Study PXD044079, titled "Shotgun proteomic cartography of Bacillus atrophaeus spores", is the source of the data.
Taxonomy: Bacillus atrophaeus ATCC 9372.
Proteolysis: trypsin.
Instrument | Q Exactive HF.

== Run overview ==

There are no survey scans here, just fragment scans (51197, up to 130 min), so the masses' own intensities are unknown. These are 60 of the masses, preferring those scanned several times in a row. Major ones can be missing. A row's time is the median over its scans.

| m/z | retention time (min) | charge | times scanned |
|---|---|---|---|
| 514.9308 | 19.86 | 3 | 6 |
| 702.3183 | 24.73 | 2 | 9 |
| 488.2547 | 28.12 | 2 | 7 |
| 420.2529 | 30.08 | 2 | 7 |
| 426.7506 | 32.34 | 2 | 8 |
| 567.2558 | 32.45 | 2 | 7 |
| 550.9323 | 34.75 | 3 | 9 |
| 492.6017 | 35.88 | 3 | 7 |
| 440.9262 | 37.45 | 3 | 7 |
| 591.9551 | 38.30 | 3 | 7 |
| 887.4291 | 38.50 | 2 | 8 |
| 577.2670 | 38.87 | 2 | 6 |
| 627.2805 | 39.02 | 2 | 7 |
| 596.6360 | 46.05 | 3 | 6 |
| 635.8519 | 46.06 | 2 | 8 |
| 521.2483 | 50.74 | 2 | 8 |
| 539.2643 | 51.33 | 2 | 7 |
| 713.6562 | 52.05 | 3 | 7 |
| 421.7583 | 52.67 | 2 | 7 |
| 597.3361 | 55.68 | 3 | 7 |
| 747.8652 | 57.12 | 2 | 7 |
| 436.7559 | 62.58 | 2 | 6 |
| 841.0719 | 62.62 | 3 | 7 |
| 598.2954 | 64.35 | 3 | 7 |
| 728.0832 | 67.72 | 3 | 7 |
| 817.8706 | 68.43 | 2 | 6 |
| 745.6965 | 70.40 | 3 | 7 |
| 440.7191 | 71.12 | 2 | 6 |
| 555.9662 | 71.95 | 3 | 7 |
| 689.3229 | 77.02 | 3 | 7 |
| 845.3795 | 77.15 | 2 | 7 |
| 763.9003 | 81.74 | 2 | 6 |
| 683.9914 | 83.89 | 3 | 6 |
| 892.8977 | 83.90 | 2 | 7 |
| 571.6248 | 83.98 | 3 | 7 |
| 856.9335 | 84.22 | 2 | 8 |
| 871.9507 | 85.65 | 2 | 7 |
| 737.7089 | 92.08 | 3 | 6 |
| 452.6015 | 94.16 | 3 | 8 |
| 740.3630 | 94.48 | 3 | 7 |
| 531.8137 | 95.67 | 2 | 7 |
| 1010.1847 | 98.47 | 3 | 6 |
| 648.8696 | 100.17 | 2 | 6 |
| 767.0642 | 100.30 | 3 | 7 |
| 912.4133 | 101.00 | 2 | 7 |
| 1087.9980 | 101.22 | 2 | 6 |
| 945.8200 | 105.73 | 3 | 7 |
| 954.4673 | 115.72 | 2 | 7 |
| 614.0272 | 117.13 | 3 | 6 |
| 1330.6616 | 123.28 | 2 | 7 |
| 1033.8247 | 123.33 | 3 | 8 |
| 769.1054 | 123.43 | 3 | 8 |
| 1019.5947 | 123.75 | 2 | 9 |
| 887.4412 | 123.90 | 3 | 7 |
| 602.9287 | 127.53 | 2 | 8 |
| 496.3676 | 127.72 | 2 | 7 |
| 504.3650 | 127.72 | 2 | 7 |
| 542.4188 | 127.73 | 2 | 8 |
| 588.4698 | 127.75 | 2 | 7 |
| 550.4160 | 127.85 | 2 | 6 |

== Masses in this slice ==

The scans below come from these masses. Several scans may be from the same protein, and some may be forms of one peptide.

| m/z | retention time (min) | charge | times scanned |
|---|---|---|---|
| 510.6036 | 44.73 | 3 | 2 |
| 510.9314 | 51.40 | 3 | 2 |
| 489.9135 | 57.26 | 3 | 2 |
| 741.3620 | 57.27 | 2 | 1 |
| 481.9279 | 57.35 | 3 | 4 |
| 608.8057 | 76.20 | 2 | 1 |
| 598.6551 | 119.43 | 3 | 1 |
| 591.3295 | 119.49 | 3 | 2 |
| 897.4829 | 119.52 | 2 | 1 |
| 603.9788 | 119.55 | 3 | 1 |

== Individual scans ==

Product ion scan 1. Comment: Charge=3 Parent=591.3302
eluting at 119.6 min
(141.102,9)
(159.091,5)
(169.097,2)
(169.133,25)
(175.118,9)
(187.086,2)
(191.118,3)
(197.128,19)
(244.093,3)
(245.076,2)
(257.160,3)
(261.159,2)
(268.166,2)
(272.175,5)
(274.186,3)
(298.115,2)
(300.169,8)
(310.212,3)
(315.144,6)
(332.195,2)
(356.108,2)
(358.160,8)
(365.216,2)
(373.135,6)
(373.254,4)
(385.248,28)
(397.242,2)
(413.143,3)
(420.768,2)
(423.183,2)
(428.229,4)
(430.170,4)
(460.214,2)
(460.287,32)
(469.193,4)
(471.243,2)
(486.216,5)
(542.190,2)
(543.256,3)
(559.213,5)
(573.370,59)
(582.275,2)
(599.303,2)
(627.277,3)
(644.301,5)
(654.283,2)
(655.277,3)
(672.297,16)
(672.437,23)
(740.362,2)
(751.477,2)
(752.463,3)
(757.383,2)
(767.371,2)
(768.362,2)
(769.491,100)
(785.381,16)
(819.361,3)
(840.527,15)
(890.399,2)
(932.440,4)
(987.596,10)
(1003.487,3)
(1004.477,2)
Leading candidate: IWQDEIFAPVLSVVR
Assignment confidence: secure, 99%
Peak identities:
769.491	y(7)+
573.370	y(5)+
460.287	y(4)+
385.248	y(7)++
169.133	int PV-CO
672.437	y(6)+
197.128	int PV
785.381	b(6)+
672.297	b(5)+
840.527	y(8)+
987.596	y(9)+
175.118	y(1)+
141.102	int AP-CO
358.160	int DEI
300.169	b(2)+
315.144	int WQ
373.135	int QDE
486.216	int QDEI
272.175	a(2)+
159.091	Imm-W
559.213	int WQDE
644.301	a(5)+
373.254	y(3)+
428.229	b(3)+
430.170	int WQD
932.440	b(7)+
274.186	y(2)+
752.463	y(7)-NH3+
257.160	y(2)-NH3+
310.212	int PVL
543.256	b(4)+
1003.487	b(8)+
244.093	int QD
397.242	int PVLS
767.371	b(6)-H2O+
261.159	int IF
654.283	b(5)-H2O+
751.477	y(7)-H2O+
245.076	int DE
420.768	y(8)++
757.383	a(6)+
268.166	int APV
332.195	int IFA
169.097	int AP

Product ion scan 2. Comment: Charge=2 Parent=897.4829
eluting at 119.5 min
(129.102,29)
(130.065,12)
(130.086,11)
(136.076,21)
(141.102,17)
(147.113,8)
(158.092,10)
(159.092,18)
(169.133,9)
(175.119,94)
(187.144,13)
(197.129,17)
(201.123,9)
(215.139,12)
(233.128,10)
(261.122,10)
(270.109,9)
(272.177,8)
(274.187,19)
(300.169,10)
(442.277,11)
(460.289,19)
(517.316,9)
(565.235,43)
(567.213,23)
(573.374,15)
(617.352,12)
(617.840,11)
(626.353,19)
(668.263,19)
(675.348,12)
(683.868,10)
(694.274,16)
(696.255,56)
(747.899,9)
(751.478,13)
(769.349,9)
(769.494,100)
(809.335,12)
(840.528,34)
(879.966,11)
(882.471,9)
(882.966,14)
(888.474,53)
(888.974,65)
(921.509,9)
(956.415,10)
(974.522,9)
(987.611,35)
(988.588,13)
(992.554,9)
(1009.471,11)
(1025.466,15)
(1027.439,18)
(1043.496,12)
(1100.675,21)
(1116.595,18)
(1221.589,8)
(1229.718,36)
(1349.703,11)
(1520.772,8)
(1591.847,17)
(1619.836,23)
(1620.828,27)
Compared with scan 1, this peptide measures about 21.98 Da heavier. The peaks in common include scan 1's b(2)+, y(1)+, y(2)+, y(4)+, y(5)+, y(7)+, y(8)+ and y(9)+. Moved by the same mass: that scan's b(4)+ to 565.235, b(5)+ to 694.274, b(8)+ to 1025.466.
Leading candidate: IWQDEIFAPVLSVVR with a sodium ion in place of a proton (+21.982 Da); the site is not settled
Assignment confidence: probable, 90%
Peak identities:
769.494	y(7)+
175.119	y(1)+
888.974	precursor-NH3++
888.474	precursor-H2O++
565.235	b(4)+
1229.718	y(11)+
987.611	y(9)+
840.528	y(8)+
1620.828	b(14)+ 13C
1619.836	b(14)+
1100.675	y(10)+
274.187	y(2)+
460.289	y(4)+
159.092	Imm-W
197.129	int PV
1591.847	a(14)+
694.274	b(5)+
1025.466	b(8)+
573.374	y(5)+
751.478	y(7)-H2O+
675.348	y(12)-NH3++
1349.703	y(12)-NH3+
442.277	y(4)-H2O+
683.868	y(12)++
158.092	y(1)-NH3+
300.169	b(2)+
169.133	int PV-CO
201.123	int LS
747.899	y(13)++
1520.772	b(13)+
1221.589	b(10)+
272.177	a(2)+

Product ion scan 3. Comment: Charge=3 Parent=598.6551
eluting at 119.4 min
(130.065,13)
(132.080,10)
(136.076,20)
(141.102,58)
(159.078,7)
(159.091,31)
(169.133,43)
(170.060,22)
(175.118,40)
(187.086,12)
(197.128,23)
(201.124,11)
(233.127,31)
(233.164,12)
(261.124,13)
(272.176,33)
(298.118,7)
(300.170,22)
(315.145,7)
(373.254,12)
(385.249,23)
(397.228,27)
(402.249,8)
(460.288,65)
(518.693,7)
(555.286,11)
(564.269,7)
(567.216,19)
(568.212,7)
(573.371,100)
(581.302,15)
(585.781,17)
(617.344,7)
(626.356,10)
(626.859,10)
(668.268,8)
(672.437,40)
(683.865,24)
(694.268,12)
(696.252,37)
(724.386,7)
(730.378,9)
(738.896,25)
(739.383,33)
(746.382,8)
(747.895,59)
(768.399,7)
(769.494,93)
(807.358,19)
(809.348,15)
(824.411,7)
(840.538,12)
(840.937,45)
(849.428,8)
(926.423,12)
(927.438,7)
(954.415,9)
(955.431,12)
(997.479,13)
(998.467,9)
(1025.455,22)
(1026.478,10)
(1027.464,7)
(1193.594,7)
The same neutral mass as scan 2, in a different charge state and at about the same time. A modification may sit on another residue here, which would move the fragments between the two sites. The peaks in common include that scan's b(8)+, y(1)+, y(4)+, y(5)+, y(7)+, y(8)+, y(12)++ and y(13)++.
Leading candidate: IWQDEIFAPVLSVVR with a sodium ion in place of a proton (+21.982 Da) (unlocalised)
Assignment confidence: probable, 90%
Peak identities:
573.371	y(5)+
769.494	y(7)+
460.288	y(4)+
747.895	y(13)++
840.937	y(14)++
169.133	int PV-CO
672.437	y(6)+
175.118	y(1)+
272.176	a(2)+
739.383	y(13)-NH3++
159.091	Imm-W
738.896	y(13)-H2O++
683.865	y(12)++
197.128	int PV
385.249	y(7)++
300.170	b(2)+
1025.455	b(8)+
807.358	b(6)+
997.479	a(8)+
840.538	y(8)+
694.268	b(5)+
373.254	y(3)+
201.124	int LS
626.859	y(11)++ 13C
626.356	y(11)++
954.415	b(7)+
315.145	int WQ
617.344	y(11)-H2O++

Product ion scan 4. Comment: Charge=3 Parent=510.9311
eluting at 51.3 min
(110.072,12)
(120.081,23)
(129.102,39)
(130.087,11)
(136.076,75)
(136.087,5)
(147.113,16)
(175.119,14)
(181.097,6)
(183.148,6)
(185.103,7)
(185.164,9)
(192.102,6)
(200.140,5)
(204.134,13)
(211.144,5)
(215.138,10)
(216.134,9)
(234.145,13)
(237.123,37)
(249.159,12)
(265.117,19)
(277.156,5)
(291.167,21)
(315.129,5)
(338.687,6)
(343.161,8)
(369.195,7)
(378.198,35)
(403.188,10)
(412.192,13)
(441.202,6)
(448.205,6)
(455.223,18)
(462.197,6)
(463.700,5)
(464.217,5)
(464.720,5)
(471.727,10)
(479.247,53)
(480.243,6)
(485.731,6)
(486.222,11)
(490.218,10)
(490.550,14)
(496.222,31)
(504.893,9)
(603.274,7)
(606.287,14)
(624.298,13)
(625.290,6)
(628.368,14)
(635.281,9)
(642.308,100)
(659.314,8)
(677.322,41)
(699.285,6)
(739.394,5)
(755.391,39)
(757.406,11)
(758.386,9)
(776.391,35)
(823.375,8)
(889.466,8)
Leading candidate: SKFAN(deam)GAVIYTSSGK
Assignment confidence: probable, 95%
Peak identities:
642.308	y(6)+
136.076	Imm-Y
479.247	y(5)+
677.322	b(7)+
129.102	y(1)-H2O+
755.391	y(7)+
237.123	int YT-CO
776.391	b(8)+
378.198	y(4)+
120.081	Imm-F
291.167	y(3)+
265.117	int YT
147.113	y(1)+
606.287	b(6)+
204.134	y(2)+
624.298	y(6)-H2O+
249.159	int IY-CO
130.087	y(1)-NH3+
216.134	b(2)+
758.386	b(8)-H2O+
889.466	b(9)+
343.161	int N(deam)GAV
659.314	b(7)-H2O+
369.195	y(7)-H2O++
625.290	y(6)-NH3+
315.129	int AN(deam)GA
277.156	int IY

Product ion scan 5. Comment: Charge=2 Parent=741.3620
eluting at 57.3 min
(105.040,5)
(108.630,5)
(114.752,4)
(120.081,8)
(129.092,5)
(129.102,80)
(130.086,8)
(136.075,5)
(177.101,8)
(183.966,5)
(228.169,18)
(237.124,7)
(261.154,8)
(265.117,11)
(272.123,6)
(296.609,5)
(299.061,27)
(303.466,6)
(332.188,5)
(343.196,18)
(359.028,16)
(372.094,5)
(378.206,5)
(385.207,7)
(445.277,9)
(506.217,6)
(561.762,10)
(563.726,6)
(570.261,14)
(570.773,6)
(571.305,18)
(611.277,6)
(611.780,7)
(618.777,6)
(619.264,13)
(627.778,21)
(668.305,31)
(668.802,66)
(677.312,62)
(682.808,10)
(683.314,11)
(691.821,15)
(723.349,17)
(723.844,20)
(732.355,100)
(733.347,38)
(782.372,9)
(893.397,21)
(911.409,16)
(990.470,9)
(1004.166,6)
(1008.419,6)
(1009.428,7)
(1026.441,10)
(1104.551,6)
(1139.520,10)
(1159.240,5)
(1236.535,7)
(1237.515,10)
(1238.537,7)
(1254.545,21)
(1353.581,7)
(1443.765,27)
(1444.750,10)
Leading candidate: VKDIDEGIELANK and a calcium ion in place of two protons (+37.947 Da), position not fixed by the fragments
Assignment confidence: probable, 90%
Peak identities:
732.355	precursor-H2O++
129.102	y(1)-H2O+
668.305	b(12)++
627.778	y(11)++
1254.545	y(11)+
893.397	y(8)-H2O+
343.196	b(3)+
228.169	b(2)+
571.305	b(5)+
911.409	y(8)+
691.821	y(12)++
570.261	y(10)++
619.264	y(11)-NH3++
683.314	b(6)-NH3+
1237.515	y(11)-NH3+
1139.520	y(10)+
682.808	y(12)-H2O++
1026.441	y(9)+
782.372	y(7)+
445.277	y(4)+
261.154	y(2)+
130.086	y(1)-NH3+
1009.428	y(9)-H2O+ 13C
611.780	b(11)++ 13C
1236.535	y(11)-H2O+
618.777	y(11)-H2O++
611.277	b(11)++
1008.419	y(9)-H2O+
332.188	y(3)+

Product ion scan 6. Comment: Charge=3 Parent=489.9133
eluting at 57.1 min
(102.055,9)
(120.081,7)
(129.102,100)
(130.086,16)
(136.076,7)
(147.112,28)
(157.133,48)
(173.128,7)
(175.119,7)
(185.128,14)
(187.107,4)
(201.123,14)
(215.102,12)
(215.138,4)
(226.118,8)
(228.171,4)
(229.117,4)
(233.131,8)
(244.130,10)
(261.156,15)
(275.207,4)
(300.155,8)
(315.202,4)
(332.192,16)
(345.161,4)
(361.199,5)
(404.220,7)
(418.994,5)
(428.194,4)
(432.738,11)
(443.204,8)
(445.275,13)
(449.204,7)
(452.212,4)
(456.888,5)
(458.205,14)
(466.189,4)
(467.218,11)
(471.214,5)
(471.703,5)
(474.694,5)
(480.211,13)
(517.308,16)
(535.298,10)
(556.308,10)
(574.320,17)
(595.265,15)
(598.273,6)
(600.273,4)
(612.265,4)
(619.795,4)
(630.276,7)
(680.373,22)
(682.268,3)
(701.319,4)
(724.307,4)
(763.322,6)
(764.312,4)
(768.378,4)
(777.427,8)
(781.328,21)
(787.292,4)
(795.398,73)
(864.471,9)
Compared with scan 5, this peptide measures about 13.99 Da lighter. Shared peaks include scan 5's b(2)+, y(2)+, y(3)+ and y(4)+.
Leading candidate: VKDIDEGIELANK + an aluminium ion in place of three protons (+23.958 Da) (site open)
Assignment confidence: probable, 90%
Peak identities:
129.102	y(1)-H2O+
147.112	y(1)+
781.328	b(7)+
574.320	y(5)+
332.192	y(3)+
130.086	y(1)-NH3+
595.265	b(5)+
261.156	y(2)+
445.275	y(4)+
556.308	y(5)-H2O+
244.130	y(2)-NH3+
102.055	Imm-E
300.155	int EGI
763.322	b(7)-H2O+
456.888	y(12)+++
228.171	b(2)+
612.265	y(11)-NH3++
724.307	b(6)+

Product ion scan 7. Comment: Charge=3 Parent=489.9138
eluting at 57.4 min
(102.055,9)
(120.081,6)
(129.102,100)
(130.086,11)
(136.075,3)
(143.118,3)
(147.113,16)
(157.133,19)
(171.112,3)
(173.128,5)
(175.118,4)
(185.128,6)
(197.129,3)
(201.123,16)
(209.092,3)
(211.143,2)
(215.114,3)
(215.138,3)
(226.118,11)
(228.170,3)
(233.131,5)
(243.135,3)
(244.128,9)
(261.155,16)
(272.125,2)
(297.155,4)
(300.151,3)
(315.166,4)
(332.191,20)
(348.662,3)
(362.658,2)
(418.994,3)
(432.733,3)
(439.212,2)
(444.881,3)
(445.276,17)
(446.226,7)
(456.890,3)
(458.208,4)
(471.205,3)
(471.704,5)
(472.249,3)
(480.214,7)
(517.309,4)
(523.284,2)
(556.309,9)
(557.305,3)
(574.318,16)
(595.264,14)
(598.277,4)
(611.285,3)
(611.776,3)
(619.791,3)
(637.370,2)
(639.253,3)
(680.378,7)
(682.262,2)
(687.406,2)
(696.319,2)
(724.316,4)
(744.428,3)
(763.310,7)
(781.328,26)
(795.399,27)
Same precursor as scan 6 and at about the same time. A modification may sit on another residue here, which would move the fragments between the two sites. Shared peaks include that scan's b(6)+, b(7)+, y(1)+, y(2)+, y(3)+, y(4)+, y(5)+ and y(12)+++.
Leading candidate: VKDIDEGIELANK and an aluminium ion in place of three protons (+23.958 Da), position not fixed by the fragments
Assignment confidence: probable, 90%
Peak identities:
129.102	y(1)-H2O+
781.328	b(7)+
332.191	y(3)+
445.276	y(4)+
574.318	y(5)+
147.113	y(1)+
261.155	y(2)+
595.264	b(5)+
130.086	y(1)-NH3+
556.309	y(5)-H2O+
102.055	Imm-E
244.128	y(2)-NH3+
763.310	b(7)-H2O+
315.166	y(3)-NH3+
724.316	b(6)+
228.170	b(2)+
744.428	y(7)+
611.776	y(11)-H2O++
456.890	y(12)+++
687.406	y(6)+
211.143	b(2)-NH3+
362.658	b(6)++

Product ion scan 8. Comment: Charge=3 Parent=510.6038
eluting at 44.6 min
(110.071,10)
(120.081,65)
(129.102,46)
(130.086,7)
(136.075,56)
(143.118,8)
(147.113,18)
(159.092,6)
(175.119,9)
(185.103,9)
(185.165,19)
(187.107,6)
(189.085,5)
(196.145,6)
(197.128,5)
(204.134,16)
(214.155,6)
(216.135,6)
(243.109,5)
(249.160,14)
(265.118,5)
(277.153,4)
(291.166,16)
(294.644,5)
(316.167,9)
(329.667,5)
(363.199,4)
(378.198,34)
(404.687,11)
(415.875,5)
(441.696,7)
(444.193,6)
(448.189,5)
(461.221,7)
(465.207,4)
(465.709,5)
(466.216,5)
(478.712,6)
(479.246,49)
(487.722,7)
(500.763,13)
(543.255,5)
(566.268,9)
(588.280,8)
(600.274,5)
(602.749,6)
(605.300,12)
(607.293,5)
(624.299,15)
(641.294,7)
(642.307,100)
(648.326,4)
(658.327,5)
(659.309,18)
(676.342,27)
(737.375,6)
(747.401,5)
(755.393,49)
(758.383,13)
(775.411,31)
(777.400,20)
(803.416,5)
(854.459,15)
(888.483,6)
Against scan 4, the neutral mass is about 0.98 Da lighter. Recurring here: scan 4's b(2)+, y(1)+, y(2)+, y(3)+, y(4)+, y(5)+, y(6)+ and y(7)+. Moved by the same mass: that scan's b(6)+ to 605.300, b(7)+ to 676.342, b(8)+ to 775.411, b(9)+ to 888.483.
Leading candidate: SKFANGAVIYTSSGK
Assignment confidence: secure, 99%
Peak identities:
642.307	y(6)+
120.081	Imm-F
136.075	Imm-Y
479.246	y(5)+
755.393	y(7)+
129.102	y(1)-H2O+
378.198	y(4)+
775.411	b(8)+
676.342	b(7)+
147.113	y(1)+
659.309	b(7)-NH3+
291.166	y(3)+
204.134	y(2)+
854.459	y(8)+
624.299	y(6)-H2O+
249.160	int IY-CO
758.383	b(8)-NH3+
605.300	b(6)+
588.280	b(6)-NH3+
130.086	y(1)-NH3+
737.375	y(7)-H2O+
888.483	b(9)+
216.135	b(2)+
187.107	y(2)-NH3+
329.667	b(7)-H2O++
265.118	int YT
189.085	int TS
294.644	b(6)-NH3++
243.109	int ANG
658.327	b(7)-H2O+
363.199	b(3)+
277.153	int IY

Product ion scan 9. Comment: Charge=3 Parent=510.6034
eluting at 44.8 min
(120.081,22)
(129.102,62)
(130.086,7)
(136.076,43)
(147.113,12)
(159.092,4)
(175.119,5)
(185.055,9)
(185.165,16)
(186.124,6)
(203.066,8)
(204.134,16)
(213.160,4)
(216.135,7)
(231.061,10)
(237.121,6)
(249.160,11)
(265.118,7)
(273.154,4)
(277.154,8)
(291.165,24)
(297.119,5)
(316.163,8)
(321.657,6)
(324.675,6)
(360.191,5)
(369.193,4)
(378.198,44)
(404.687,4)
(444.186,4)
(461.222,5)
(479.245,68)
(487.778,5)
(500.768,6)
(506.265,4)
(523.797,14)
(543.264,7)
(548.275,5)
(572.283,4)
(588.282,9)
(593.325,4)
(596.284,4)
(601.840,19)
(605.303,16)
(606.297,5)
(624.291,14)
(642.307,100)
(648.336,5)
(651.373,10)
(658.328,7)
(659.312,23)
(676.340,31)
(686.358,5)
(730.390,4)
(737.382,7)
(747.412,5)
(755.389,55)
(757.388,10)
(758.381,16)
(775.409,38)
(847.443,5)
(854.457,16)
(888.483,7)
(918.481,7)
The same precursor as scan 8 and at about the same time. Recurring here: scan 8's y(1)+, y(2)+, y(3)+, y(4)+, y(5)+, y(6)+, y(7)+ and y(8)+.
Leading candidate: SKFANGAVIYTSSGK
Assignment confidence: secure, 99%
Peak identities:
642.307	y(6)+
479.245	y(5)+
129.102	y(1)-H2O+
755.389	y(7)+
378.198	y(4)+
136.076	Imm-Y
775.409	b(8)+
676.340	b(7)+
291.165	y(3)+
659.312	b(7)-NH3+
120.081	Imm-F
185.165	int VI-CO
204.134	y(2)+
758.381	b(8)-NH3+
854.457	y(8)+
605.303	b(6)+
624.291	y(6)-H2O+
147.113	y(1)+
249.160	int IY-CO
588.282	b(6)-NH3+
277.154	int IY
216.135	b(2)+
888.483	b(9)+
658.328	b(7)-H2O+
737.382	y(7)-H2O+
265.118	int YT
130.086	y(1)-NH3+
237.121	int YT-CO
186.124	y(2)-H2O+
321.657	y(6)++
360.191	y(4)-H2O+
548.275	b(5)+
747.412	a(8)+
213.160	int VI
369.193	y(7)-H2O++
273.154	y(3)-H2O+

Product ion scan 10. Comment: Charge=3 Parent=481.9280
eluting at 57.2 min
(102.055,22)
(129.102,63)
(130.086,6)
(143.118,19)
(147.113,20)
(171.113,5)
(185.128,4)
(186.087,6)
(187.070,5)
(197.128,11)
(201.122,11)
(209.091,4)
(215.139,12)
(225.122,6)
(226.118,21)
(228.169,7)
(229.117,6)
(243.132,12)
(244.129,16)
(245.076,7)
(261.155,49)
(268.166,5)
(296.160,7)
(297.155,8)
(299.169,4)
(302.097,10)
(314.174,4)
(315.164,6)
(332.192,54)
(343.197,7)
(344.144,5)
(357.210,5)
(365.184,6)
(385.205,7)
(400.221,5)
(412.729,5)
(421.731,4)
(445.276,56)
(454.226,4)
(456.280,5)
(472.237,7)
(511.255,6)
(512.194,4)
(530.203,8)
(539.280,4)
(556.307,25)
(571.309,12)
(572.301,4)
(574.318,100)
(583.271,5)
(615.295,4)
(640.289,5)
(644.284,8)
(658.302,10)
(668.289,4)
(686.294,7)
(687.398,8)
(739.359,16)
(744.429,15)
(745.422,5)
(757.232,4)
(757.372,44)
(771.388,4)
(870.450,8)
Compared with scan 6, this peptide measures about 23.96 Da lighter. Shared peaks include scan 6's b(2)+, y(1)+, y(2)+, y(3)+, y(4)+ and y(5)+. Moved by the same mass: that scan's b(5)+ to 571.309, b(7)+ to 757.372.
Leading candidate: VKDIDEGIELANK
Assignment confidence: secure, 99%
Peak identities:
574.318	y(5)+
129.102	y(1)-H2O+
445.276	y(4)+
332.192	y(3)+
261.155	y(2)+
757.372	b(7)+
556.307	y(5)-H2O+
102.055	Imm-E
147.113	y(1)+
143.118	int GI-CO
244.129	y(2)-NH3+
739.359	b(7)-H2O+
744.429	y(7)+
571.309	b(5)+
215.139	int IE-CO
243.132	int IE
201.122	int DI-CO
302.097	int DEG
870.450	b(8)+
687.398	y(6)+
343.197	b(3)+
228.169	b(2)+
472.237	int KDID
245.076	int DE
186.087	int AN
315.164	y(3)-NH3+
229.117	int DI
225.122	int IE-H2O
130.086	y(1)-NH3+
171.113	int GI
357.210	int KDI
344.144	int DID
187.070	int EG
456.280	b(4)+
185.128	int LA
299.169	int LAN

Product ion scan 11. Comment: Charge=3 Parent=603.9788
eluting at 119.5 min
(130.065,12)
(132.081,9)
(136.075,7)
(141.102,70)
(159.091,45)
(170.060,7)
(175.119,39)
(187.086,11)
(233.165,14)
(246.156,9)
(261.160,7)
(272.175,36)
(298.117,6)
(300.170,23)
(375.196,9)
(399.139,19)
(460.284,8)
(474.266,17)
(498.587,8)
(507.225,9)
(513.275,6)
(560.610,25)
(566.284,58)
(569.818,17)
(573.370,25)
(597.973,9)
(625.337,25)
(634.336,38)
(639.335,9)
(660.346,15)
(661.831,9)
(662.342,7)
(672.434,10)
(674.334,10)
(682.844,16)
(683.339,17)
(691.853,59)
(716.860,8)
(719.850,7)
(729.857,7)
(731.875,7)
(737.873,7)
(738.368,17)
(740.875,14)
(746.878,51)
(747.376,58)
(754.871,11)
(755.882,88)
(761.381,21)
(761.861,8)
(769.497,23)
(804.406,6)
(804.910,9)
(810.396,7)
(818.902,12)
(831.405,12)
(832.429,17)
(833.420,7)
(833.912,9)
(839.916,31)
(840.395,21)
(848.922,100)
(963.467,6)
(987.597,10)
Relative to scan 1, this peptide measures about 37.95 Da heavier. Shared peaks include that scan's b(2)+, y(1)+, y(4)+, y(5)+, y(6)+, y(7)+ and y(9)+.
Leading candidate: IWQDEIFAPVLSVVR and a calcium ion in place of two protons (+37.947 Da), position not fixed by the fragments
Assignment confidence: probable, 90%
Peak identities:
848.922	y(14)++
755.882	y(13)++
691.853	y(12)++
566.284	y(14)+++
747.376	y(13)-NH3++
746.878	y(13)-H2O++
159.091	Imm-W
175.119	y(1)+
634.336	y(11)++
272.175	a(2)+
839.916	y(14)-H2O++
573.370	y(5)+
625.337	y(11)-H2O++
769.497	y(7)+
300.170	b(2)+
683.339	y(12)-NH3++
682.844	y(12)-H2O++
233.165	int IF-CO
672.434	y(6)+
987.597	y(9)+
597.973	precursor-H2O+++
460.284	y(4)+
261.160	int IF

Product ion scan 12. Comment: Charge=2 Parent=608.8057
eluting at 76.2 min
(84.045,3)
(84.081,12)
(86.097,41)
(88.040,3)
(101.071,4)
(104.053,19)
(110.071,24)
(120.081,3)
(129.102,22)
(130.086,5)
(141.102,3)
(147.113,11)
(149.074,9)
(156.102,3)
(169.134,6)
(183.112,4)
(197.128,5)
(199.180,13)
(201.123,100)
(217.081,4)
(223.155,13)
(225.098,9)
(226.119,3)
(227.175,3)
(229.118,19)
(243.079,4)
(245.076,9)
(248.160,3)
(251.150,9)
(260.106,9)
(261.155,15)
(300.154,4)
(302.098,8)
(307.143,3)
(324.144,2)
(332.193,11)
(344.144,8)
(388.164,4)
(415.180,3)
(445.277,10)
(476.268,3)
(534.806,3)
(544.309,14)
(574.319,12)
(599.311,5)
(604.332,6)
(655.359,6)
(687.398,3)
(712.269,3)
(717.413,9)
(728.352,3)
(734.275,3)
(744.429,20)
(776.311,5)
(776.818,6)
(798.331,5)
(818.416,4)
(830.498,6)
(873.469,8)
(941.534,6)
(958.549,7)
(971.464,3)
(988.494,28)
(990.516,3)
Against scan 10, the neutral mass is about 227.17 Da lighter. Shared peaks include that scan's y(1)+, y(2)+, y(3)+, y(4)+, y(5)+, y(6)+ and y(7)+. Moved by the same mass: scan 10's b(4)+ to 229.118 (b(2)+ here), b(5)+ to 344.144 (b(3)+ here).
Leading candidate: DIDEGIELANK
Assignment confidence: secure, 99%
Peak identities:
201.123	a(2)+
86.097	Imm-L/I
988.494	y(9)+
129.102	y(1)-H2O+
744.429	y(7)+
229.118	b(2)+
261.155	y(2)+
574.319	y(5)+
84.081	Imm-K-NH3
147.113	y(1)+
332.193	y(3)+
445.277	y(4)+
245.076	int DE
344.144	b(3)+
302.098	int DEG
873.469	y(8)+
130.086	y(1)-NH3+
300.154	int EGI
217.081	int DE-CO
687.398	y(6)+
88.040	a(1)+
84.045	Imm-E-H2O
415.180	int IDEG
971.464	y(9)-NH3+
Apparently also in the isolation window: MQQLIQDITK [z=2] - y(2)+ 248.160, b(2)+ 260.106, b(3)+ 388.164, y(4)+ 476.268, y(5)+ 604.332, y(6)+ 717.413, y(7)+ 830.498

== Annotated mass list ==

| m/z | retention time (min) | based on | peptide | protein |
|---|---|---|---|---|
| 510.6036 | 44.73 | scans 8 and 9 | SKFANGAVIYTSSGK | iolA |
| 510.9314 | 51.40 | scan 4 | SKFAN(deam)GAVIYTSSGK | iolA |
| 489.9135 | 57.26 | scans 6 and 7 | VKDIDEGIELANK, carrying an aluminium ion in place of three protons (+23.958 Da) at an undetermined site | iolA |
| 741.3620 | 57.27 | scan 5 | VKDIDEGIELANK with a calcium ion in place of two protons (+37.947 Da); the site is not settled | iolA |
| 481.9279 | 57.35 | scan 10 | VKDIDEGIELANK | iolA |
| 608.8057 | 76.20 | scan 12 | DIDEGIELANK | iolA |
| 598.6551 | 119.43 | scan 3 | IWQDEIFAPVLSVVR and a sodium ion in place of a proton (+21.982 Da), position not fixed by the fragments | iolA |
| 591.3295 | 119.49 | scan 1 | IWQDEIFAPVLSVVR | iolA |
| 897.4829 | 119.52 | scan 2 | IWQDEIFAPVLSVVR and a sodium ion in place of a proton (+21.982 Da), position not fixed by the fragments | iolA |
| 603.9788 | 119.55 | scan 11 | IWQDEIFAPVLSVVR + a calcium ion in place of two protons (+37.947 Da) (site open) | iolA |

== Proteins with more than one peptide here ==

- Scans 1, 2, 3, 4, 5, 6, 7, 8, 9, 10, 11 and 12: 4 peptides of Malonate-semialdehyde dehydrogenase (iolA, A0ABN3Z6U2). These scans cover residues 380-422 of its 484 residues.